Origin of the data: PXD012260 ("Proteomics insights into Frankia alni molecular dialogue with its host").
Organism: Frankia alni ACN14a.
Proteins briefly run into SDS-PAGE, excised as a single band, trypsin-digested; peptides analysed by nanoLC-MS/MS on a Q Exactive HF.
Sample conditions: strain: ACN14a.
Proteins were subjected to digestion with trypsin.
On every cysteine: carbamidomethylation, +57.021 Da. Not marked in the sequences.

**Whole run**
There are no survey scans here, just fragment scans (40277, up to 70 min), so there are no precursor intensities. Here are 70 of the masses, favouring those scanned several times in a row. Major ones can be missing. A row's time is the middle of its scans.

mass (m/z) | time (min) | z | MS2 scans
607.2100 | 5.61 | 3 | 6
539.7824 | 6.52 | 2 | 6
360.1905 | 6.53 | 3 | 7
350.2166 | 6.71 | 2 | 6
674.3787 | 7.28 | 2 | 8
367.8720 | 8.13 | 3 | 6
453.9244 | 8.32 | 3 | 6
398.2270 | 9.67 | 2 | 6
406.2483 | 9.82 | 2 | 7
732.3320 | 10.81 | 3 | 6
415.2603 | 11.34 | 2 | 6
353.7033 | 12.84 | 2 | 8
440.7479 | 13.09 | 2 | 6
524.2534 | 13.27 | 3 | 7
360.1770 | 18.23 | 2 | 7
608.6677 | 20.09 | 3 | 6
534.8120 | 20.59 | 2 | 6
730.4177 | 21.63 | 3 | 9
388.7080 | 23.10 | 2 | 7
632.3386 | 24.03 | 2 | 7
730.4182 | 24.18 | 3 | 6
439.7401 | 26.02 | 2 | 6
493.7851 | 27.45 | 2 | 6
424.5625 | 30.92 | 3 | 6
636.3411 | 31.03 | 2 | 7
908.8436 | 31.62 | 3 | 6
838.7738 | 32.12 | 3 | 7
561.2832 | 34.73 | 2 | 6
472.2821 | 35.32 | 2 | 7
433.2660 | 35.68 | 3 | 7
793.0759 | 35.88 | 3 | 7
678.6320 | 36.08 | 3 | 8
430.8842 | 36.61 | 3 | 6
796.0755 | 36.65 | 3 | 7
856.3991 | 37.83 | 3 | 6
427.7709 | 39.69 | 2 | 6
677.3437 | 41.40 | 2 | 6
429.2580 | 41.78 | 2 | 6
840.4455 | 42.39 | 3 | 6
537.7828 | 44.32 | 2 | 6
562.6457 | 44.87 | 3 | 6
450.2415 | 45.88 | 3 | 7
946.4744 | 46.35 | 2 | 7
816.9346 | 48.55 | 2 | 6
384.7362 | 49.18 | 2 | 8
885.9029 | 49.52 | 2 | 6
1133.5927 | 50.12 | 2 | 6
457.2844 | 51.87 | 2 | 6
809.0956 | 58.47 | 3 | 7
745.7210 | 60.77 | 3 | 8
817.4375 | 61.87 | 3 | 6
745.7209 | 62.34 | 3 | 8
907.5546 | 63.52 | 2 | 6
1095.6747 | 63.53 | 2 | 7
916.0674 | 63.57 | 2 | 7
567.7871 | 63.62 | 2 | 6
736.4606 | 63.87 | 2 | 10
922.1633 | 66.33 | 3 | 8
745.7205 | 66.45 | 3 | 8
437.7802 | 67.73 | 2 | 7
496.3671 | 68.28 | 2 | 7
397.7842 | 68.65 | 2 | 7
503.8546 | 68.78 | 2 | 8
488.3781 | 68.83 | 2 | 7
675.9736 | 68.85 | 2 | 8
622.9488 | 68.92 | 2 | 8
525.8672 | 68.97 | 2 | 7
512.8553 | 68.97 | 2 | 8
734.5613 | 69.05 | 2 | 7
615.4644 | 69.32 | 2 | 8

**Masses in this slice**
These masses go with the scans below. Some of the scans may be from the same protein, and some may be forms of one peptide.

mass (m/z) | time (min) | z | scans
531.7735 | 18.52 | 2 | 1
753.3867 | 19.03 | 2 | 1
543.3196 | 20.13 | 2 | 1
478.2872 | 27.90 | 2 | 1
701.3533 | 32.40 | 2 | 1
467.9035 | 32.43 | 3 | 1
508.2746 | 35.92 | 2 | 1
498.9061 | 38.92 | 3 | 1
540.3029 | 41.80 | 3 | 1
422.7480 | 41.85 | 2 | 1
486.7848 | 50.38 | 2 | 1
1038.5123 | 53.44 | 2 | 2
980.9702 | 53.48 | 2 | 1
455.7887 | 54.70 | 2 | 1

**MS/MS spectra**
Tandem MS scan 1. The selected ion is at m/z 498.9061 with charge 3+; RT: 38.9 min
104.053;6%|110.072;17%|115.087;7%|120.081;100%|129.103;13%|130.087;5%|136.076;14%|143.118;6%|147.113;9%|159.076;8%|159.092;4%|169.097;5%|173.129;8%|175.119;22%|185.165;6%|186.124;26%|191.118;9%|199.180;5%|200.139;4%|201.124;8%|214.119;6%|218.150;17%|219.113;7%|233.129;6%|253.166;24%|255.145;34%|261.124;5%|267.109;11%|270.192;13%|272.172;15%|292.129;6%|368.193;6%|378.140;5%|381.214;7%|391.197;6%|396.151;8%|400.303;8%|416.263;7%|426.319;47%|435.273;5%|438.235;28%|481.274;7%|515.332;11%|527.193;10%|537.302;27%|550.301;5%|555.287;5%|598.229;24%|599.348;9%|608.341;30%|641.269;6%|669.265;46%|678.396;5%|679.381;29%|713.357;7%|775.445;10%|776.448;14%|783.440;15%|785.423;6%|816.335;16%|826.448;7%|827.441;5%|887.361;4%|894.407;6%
Ion assignments:
104.053,M immonium
110.072,H immonium
120.081,F immonium
129.103,y1-H2O
130.087,y1-NH3
136.076,Y immonium
147.113,y1
191.118,internal-AF-CO
200.139,y2-H2O
201.124,y2-NH3
218.150,y2
219.113,internal-AF
267.109,b2
292.129,internal-GYA
378.140,b3-H2O
381.214,y3
391.197,internal-AVGY
396.151,b3
438.235,y4
527.193,b4
537.302,y5
598.229,b5
608.341,y6
641.269,a6
669.265,b6
679.381,y7
816.335,b7
826.448,y8
Shortlist: {"HEEMAAFAAVGYAK": "99%"}
From: Pyruvate dehydrogenase (FRAAL1802, Q0RPS6)

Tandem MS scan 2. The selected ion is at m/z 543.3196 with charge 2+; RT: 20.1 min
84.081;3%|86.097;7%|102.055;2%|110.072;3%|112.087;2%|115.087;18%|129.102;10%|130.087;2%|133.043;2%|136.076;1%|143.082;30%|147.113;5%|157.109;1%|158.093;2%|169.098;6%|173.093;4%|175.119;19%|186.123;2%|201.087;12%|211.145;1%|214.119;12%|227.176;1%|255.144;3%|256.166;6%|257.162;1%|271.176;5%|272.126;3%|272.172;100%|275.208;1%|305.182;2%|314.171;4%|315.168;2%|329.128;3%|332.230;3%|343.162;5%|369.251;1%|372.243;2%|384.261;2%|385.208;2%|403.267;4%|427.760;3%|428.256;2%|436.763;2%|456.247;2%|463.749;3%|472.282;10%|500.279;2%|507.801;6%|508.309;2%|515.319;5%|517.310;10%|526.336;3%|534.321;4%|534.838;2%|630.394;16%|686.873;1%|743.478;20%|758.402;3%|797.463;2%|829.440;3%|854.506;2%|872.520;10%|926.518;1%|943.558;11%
Ion assignments:
84.081,K-NH3 immonium
86.097,L/I immonium
102.055,E immonium
115.087,a2
129.102,y1-H2O
130.087,y1-NH3
143.082,b2
147.113,y1
173.093,internal-AE-CO
186.123,a3
201.087,internal-AE
214.119,b3
227.176,internal-LL
257.162,internal-AGK
272.126,internal-AAE
275.208,y2
314.171,internal-AEL
315.168,a4
332.230,y3
343.162,b4
372.243,y7^2+
385.208,internal-AAEL
403.267,y4
427.760,y8-H2O^2+
428.256,y8-NH3^2+
436.763,y8^2+
456.247,b5
472.282,y9^2+
500.279,y5-NH3
507.801,y10^2+
517.310,y5
630.394,y6
743.478,y7
854.506,y8-H2O
872.520,y8
943.558,y9
Shortlist: {"AAAELLNAGKK": "99%"}
From: Pyruvate dehydrogenase (FRAAL1802, Q0RPS6)

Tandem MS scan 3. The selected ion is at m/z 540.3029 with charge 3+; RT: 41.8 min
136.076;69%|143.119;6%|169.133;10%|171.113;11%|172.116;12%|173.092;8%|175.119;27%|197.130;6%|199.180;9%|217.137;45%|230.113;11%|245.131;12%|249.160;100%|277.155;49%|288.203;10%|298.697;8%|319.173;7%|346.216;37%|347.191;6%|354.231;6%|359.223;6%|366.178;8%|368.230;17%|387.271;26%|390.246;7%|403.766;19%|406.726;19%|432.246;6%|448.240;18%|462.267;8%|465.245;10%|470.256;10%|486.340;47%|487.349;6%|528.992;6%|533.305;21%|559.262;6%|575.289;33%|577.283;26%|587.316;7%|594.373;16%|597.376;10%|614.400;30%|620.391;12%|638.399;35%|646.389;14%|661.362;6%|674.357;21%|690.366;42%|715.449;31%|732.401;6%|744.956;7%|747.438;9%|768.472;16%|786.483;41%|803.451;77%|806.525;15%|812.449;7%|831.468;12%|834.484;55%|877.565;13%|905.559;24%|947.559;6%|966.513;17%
Ion assignments:
175.119,y1
366.178,b3
465.245,b4
575.289,y5
661.362,b6
674.357,y6
831.468,b8
Shortlist: {"LDHVPVVAIVGQTNR as its M+1 isotope": "70%"}
From: Pyruvate dehydrogenase (FRAAL1802, Q0RPS6), if the peptide is right

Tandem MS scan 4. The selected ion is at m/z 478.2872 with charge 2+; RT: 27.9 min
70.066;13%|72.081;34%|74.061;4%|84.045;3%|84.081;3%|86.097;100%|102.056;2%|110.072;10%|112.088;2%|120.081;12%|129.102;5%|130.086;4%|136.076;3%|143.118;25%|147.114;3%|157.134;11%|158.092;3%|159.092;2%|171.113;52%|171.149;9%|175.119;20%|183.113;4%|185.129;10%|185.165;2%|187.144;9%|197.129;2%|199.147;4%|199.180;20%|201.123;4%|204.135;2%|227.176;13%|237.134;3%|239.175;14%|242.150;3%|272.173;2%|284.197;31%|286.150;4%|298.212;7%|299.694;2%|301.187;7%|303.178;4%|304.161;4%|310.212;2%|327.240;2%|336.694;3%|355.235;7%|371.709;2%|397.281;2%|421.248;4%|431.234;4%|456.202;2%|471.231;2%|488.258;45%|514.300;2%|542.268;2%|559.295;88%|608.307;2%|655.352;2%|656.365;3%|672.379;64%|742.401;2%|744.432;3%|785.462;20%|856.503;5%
Ion assignments:
72.081,V immonium
84.045,Q-NH3 immonium
86.097,L/I immonium
112.088,R-NH3 immonium
143.118,a2
157.134,internal-AI-CO
158.092,y1-NH3
171.113,b2
175.119,y1
185.129,internal-AI
199.180,internal-IL-CO
227.176,internal-IL
242.150,internal-LAG
284.197,b3
286.150,y3-NH3
298.212,internal-AIL
303.178,y3
336.694,y7^2+
355.235,internal-ILAG
397.281,b4
431.234,y4
471.231,y5-NH3
488.258,y5
542.268,y6-NH3
559.295,y6
655.352,y7-NH3
672.379,y7
785.462,y8
856.503,y9
Shortlist: {"VAILAGQGAR": "99%"}
From: Pyruvate dehydrogenase (FRAAL1802, Q0RPS6)

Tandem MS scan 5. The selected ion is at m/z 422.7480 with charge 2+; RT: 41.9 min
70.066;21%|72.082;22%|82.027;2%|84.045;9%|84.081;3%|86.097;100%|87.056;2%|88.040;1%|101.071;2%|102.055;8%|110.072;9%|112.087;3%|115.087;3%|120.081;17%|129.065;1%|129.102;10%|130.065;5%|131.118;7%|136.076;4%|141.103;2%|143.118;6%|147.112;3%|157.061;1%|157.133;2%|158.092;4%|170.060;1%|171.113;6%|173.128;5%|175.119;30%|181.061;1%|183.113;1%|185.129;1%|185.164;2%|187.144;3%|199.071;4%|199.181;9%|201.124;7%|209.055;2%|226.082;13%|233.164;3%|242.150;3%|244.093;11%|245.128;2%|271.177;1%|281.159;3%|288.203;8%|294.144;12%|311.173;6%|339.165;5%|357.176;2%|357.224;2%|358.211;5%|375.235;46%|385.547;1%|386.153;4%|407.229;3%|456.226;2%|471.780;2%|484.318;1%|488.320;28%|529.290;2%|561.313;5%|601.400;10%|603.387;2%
Ion assignments:
84.045,E-H2O immonium
86.097,L/I immonium
87.056,N immonium
102.055,a1
112.087,R-NH3 immonium
158.092,y1-NH3
173.128,internal-LS-CO
175.119,y1
183.113,internal-LS-H2O
201.124,internal-LS
226.082,b2-H2O
244.093,b2
271.177,y2-NH3
288.203,y2
339.165,b3-H2O
357.176,b3
357.224,y3-H2O
358.211,y3-NH3
375.235,y3
488.320,y4
601.400,y5
Shortlist: {"ENLLSLR": "99%"}
From: HTH-type transcriptional regulator (FRAAL1856, Q0RPM5)

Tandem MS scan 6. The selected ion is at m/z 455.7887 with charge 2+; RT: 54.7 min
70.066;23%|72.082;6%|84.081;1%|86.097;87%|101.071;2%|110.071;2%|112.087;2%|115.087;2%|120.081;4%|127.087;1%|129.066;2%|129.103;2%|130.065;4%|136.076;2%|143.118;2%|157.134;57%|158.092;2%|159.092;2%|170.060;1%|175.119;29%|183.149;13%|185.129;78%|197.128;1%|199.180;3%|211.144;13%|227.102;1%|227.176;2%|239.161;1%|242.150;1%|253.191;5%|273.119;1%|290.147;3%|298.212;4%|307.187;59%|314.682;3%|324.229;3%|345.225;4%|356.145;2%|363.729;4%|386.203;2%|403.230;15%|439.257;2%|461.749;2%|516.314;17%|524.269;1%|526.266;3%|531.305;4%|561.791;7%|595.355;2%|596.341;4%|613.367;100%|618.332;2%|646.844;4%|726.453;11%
Ion assignments:
70.066,P immonium
86.097,L/I immonium
112.087,R-NH3 immonium
157.134,a2
158.092,y1-NH3
175.119,y1
183.149,internal-LP-CO
185.129,b2
199.180,internal-LL-CO
211.144,internal-LP
227.176,internal-LL
273.119,y2-NH3
290.147,y2
298.212,b3
307.187,y5^2+
324.229,internal-LLP
363.729,y6^2+
386.203,y3-NH3
403.230,y3
439.257,internal-PLLD
516.314,y4
595.355,y5-H2O
596.341,y5-NH3
613.367,y5
726.453,y6
Shortlist: {"ALLPLLDR": "99%"}
From: Pyruvate dehydrogenase (FRAAL1802, Q0RPS6)

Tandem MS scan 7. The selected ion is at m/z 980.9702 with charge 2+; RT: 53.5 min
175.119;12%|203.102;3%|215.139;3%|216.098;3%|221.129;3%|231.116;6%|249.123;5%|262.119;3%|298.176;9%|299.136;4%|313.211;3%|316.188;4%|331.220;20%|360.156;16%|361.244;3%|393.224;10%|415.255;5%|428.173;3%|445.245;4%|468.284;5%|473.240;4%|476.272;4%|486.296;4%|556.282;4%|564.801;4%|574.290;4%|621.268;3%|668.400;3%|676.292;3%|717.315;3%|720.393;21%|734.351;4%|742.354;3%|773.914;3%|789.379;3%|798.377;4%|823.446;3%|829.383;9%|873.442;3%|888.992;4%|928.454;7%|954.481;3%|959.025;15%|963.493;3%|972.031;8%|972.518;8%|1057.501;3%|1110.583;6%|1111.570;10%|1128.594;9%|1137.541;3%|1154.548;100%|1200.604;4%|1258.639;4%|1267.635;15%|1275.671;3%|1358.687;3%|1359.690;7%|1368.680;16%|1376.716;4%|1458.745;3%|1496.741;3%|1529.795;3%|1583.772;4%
Ion assignments:
175.119,y1
215.139,internal-TL
216.098,internal-SQ
221.129,a2
231.116,b2-H2O
249.123,b2
360.156,b3-H2O
393.224,y3
676.292,b6-H2O
742.354,y6
789.379,b7-H2O
829.383,y7
928.454,y8
1057.501,y9
1154.548,y10
1267.635,y11
1368.680,y12
1496.741,y13
1583.772,y14
Shortlist: {"FTESQTLPEVSYADFAR": "99%"}
From: Pyruvate dehydrogenase (FRAAL1802, Q0RPS6)

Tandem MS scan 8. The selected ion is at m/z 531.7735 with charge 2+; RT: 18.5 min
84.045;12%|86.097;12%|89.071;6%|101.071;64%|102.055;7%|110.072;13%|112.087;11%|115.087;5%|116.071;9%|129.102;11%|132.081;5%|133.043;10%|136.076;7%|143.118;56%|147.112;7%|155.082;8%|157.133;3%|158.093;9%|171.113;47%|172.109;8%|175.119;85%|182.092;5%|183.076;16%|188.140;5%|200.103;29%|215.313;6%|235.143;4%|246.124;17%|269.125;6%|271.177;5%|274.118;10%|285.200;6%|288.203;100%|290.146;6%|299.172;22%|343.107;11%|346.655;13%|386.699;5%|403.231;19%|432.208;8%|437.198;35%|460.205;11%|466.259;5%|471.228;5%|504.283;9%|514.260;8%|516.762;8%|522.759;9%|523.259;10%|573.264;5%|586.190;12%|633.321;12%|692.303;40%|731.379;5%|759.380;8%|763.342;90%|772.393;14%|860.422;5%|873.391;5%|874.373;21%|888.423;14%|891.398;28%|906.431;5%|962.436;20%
Ion assignments:
84.045,E-H2O immonium
102.055,E immonium
112.087,R-NH3 immonium
158.093,y1-NH3
175.119,y1
246.124,a2
274.118,b2
386.699,y6-NH3^2+
403.231,y3
504.283,y4
523.259,precursor-NH3^2+
633.321,y5
759.380,b6
772.393,y6-NH3
860.422,a7
888.423,b7
Shortlist: {"SWRETVER": "90%"}
From: Pyruvate dehydrogenase (FRAAL1802, Q0RPS6)
Apparently also in the isolation window: VAQACEDLR/2 at m/z 531.26, with b2 171.113, y2 288.203, b3 299.172, y5 692.303, y6 763.342, y7 891.398, y8 962.436

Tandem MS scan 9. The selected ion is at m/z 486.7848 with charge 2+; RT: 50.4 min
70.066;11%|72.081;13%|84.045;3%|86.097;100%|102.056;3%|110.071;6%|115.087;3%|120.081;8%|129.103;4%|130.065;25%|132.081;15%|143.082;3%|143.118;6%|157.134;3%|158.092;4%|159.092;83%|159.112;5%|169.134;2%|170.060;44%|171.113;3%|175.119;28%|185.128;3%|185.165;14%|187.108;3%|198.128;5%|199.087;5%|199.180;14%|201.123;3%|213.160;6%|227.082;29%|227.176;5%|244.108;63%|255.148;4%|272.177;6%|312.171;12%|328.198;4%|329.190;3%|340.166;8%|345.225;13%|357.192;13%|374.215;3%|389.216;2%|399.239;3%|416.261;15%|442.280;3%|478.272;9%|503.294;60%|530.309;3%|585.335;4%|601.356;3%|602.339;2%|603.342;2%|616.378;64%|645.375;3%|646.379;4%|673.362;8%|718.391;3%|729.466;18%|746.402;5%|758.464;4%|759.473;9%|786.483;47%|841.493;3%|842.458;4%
Ion assignments:
86.097,L/I immonium
143.118,internal-GI-CO
158.092,y1-NH3
159.092,W immonium
171.113,internal-GI
175.119,y1
199.180,internal-II-CO
201.123,internal-IS
227.176,internal-II
244.108,b2
328.198,y3-NH3
345.225,y3
357.192,b3
399.239,y4-NH3
416.261,y4
478.272,precursor-NH3^2+
503.294,y5
616.378,y6
729.466,y7
786.483,y8
Shortlist: {"WGIISAGLR": "99%"}
From: Pyruvate dehydrogenase (FRAAL1802, Q0RPS6)

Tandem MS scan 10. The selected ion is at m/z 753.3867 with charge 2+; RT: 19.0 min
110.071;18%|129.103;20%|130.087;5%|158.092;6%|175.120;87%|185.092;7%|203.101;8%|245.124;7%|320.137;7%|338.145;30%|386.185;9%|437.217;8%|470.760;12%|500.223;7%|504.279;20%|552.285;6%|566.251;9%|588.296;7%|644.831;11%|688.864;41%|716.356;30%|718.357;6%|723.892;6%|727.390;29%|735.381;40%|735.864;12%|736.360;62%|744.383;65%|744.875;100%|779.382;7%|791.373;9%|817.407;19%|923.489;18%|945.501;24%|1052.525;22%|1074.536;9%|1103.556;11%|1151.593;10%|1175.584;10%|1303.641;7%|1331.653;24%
Ion assignments:
110.071,H immonium
158.092,y1-NH3
175.120,y1
320.137,b3-H2O
338.145,b3
386.185,y3-NH3
437.217,b4
470.760,y8^2+
500.223,y4-NH3
552.285,b10^2+
566.251,b5
644.831,y11-NH3^2+
688.864,y12^2+
727.390,y6
744.383,precursor-H2O^2+
744.875,precursor-NH3^2+
779.382,b7
923.489,y8-NH3
1052.525,y9-NH3
1103.556,b10
1151.593,y10-NH3
1331.653,b12
Shortlist: {"EAHVEGRPINPMR": "99%"}
From: Pyruvate dehydrogenase (FRAAL1802, Q0RPS6)

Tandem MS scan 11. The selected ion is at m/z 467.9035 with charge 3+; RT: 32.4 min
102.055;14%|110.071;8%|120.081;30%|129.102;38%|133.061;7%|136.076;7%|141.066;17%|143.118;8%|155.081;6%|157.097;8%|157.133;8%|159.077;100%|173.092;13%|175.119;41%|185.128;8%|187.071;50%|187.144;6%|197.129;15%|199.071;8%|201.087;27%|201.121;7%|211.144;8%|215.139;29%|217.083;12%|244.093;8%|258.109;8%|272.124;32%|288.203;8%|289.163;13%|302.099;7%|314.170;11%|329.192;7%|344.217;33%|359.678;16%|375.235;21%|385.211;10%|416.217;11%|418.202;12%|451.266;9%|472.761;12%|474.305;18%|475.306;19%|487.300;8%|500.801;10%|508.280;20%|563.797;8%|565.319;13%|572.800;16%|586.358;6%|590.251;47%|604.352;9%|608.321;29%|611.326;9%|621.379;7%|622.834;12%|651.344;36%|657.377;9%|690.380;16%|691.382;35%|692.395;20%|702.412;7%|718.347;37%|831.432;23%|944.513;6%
Ion assignments:
102.055,E immonium
157.133,internal-AL-CO
159.077,a2
173.092,internal-AE-CO
175.119,y1
185.128,internal-AL
187.071,b2
201.087,internal-AE
244.093,internal-EN
258.109,b3
272.124,internal-AAE
289.163,y2
302.099,internal-GDE
314.170,internal-EAL
359.678,y6^2+
385.211,internal-AEAL
416.217,y7^2+
418.202,y3
472.761,y8^2+
508.280,y9^2+
563.797,y10-H2O^2+
572.800,y10^2+
590.251,y5
608.321,y11^2+
718.347,y6
831.432,y7
944.513,y8
Shortlist: {"DAAEALLKGDENR": "99%"}
From: Pyruvate dehydrogenase (FRAAL1802, Q0RPS6)

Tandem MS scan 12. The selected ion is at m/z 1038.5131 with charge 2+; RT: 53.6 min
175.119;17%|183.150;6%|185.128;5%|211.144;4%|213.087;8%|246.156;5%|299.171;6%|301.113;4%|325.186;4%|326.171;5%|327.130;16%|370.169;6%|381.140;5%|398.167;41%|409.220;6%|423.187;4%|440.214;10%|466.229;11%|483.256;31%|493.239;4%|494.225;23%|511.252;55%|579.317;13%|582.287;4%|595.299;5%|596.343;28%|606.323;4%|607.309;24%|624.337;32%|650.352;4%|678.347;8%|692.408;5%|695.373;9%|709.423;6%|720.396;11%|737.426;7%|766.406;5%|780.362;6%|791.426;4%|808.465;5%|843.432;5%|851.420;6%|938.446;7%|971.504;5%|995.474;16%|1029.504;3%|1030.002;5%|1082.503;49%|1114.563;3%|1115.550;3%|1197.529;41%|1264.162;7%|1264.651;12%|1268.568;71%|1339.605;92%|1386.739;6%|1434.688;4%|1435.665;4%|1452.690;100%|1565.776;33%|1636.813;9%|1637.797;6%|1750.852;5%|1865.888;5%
Ion assignments:
175.119,y1
183.150,a2
185.128,internal-AI
211.144,b2
213.087,internal-PD
246.156,y2
299.171,internal-NAI
301.113,internal-DNA
326.171,b3
327.130,internal-PDN
398.167,internal-PDNA
409.220,y3
423.187,b4-NH3
440.214,b4
483.256,a5
493.239,b5-H2O
494.225,b5-NH3
511.252,b5
595.299,y4
596.343,a6
606.323,b6-H2O
607.309,b6-NH3
624.337,b6
709.423,a7
720.396,b7-NH3
737.426,b7
791.426,b8-NH3
808.465,b8
851.420,y7
938.446,y8
995.474,y9
1029.504,precursor-H2O^2+
1030.002,precursor-NH3^2+
1082.503,y10
1197.529,y11
1268.568,y12
1339.605,y13
1434.688,y14-H2O
1435.665,y14-NH3
1452.690,y14
1565.776,y15
1636.813,y16
1750.852,y17
1865.888,y18
Shortlist: {"LPDNAILAADSGSAANWYAR": "99%"}
From: Pyruvate dehydrogenase (FRAAL1802, Q0RPS6)

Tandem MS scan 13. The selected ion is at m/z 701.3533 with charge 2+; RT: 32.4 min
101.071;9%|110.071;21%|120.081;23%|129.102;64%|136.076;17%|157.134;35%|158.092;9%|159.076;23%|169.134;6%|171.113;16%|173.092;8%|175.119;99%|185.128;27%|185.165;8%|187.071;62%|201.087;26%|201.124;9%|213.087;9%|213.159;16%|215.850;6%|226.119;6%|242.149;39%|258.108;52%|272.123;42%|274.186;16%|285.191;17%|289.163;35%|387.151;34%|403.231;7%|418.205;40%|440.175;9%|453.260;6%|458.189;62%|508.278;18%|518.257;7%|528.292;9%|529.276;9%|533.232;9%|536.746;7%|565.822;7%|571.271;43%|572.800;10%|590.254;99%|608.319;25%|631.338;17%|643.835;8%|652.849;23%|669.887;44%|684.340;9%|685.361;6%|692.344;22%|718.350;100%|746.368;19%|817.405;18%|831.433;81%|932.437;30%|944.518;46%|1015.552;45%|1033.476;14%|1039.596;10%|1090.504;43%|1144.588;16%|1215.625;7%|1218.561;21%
Same neutral mass as scan 11, at another charge and at about the same time. Recurring here: scan 11's y3, y5, y6, y7, y8, y9^2+, y10^2+ and y11^2+.
Ion assignments:
157.134,internal-AL-CO
158.092,y1-NH3
159.076,a2
173.092,internal-AE-CO
175.119,y1
185.128,internal-AL
187.071,b2
201.087,internal-AE
258.108,b3
272.123,internal-AAE
289.163,y2
387.151,b4
418.205,y3
440.175,b5-H2O
458.189,b5
508.278,y9^2+
533.232,y4
571.271,b6
572.800,y10^2+
590.254,y5
608.319,y11^2+
643.835,y12^2+
692.344,precursor-H2O^2+
718.350,y6
831.433,y7
944.518,y8
1015.552,y9
1144.588,y10
1215.625,y11
Shortlist: {"DAAEALLKGDENR": "99%"}
From: Pyruvate dehydrogenase (FRAAL1802, Q0RPS6)

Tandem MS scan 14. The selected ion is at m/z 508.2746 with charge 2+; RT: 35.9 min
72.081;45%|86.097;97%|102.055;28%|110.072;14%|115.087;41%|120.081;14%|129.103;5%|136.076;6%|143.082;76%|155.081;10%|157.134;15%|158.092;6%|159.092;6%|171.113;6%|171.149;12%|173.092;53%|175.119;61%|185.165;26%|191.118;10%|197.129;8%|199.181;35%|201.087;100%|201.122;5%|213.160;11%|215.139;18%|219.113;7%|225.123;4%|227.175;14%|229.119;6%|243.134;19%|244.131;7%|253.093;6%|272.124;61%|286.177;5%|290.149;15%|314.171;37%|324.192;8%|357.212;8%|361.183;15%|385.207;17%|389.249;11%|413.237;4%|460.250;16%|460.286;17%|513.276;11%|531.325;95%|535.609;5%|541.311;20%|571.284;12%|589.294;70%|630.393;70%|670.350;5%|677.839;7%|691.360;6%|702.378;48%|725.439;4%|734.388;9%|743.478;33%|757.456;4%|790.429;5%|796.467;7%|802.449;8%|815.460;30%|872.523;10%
Ion assignments:
72.081,V immonium
86.097,L/I immonium
102.055,E immonium
158.092,y1-NH3
171.113,internal-VA
173.092,a2
175.119,y1
199.181,internal-LI-CO
201.087,b2
201.122,internal-EV-CO
215.139,internal-EL-CO
225.123,internal-EL-H2O
227.175,internal-LI
229.119,internal-EV
243.134,internal-EL
286.177,a3
290.149,y2
314.171,b3
361.183,y3
413.237,internal-IEVA
460.250,y4
571.284,y5-H2O
589.294,y5
702.378,y6
815.460,y7
Shortlist: {"AELIEVADR": "99%"}
From: Pyruvate dehydrogenase (FRAAL1802, Q0RPS6)
Apparently also in the isolation window: AAELVAATIR/2 at m/z 507.80, with b2 143.082, b3 272.124, b4 385.207, y3 389.249, y4 460.286, y5 531.325, y6 630.393, y7 743.478, y8 872.523

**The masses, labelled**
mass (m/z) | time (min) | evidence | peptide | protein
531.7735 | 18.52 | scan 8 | SWRETVER | Pyruvate dehydrogenase (Q0RPS6)
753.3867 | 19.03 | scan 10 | EAHVEGRPINPMR | Pyruvate dehydrogenase (Q0RPS6)
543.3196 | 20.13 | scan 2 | AAAELLNAGKK | Pyruvate dehydrogenase (Q0RPS6)
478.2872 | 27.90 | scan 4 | VAILAGQGAR | Pyruvate dehydrogenase (Q0RPS6)
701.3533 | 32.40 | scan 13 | DAAEALLKGDENR | Pyruvate dehydrogenase (Q0RPS6)
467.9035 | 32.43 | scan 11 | DAAEALLKGDENR | Pyruvate dehydrogenase (Q0RPS6)
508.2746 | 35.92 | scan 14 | AELIEVADR | Pyruvate dehydrogenase (Q0RPS6)
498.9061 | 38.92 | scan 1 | HEEMAAFAAVGYAK | Pyruvate dehydrogenase (Q0RPS6)
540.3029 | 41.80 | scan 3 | LDHVPVVAIVGQTNR as its M+1 isotope (uncertain) | Pyruvate dehydrogenase (Q0RPS6), if the peptide is right
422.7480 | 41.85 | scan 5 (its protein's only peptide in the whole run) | ENLLSLR | HTH-type transcriptional regulator (Q0RPM5) (rests on one peptide)
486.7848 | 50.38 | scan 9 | WGIISAGLR | Pyruvate dehydrogenase (Q0RPS6)
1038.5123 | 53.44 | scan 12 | LPDNAILAADSGSAANWYAR | Pyruvate dehydrogenase (Q0RPS6)
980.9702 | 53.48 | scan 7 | FTESQTLPEVSYADFAR | Pyruvate dehydrogenase (Q0RPS6)
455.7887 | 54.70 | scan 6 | ALLPLLDR | Pyruvate dehydrogenase (Q0RPS6)

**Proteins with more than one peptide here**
- Scans 1, 2, 4, 6, 7, 8, 9, 10, 11, 12, 13 and 14: 11 peptides of Pyruvate dehydrogenase (FRAAL1802, Q0RPS6). These scans cover residues 50-63, 200-220, 224-232, 327-334, 339-346, 358-370, 379-398, 494-510 and 563-584 of its 595 residues. Scan 3 may belong here too.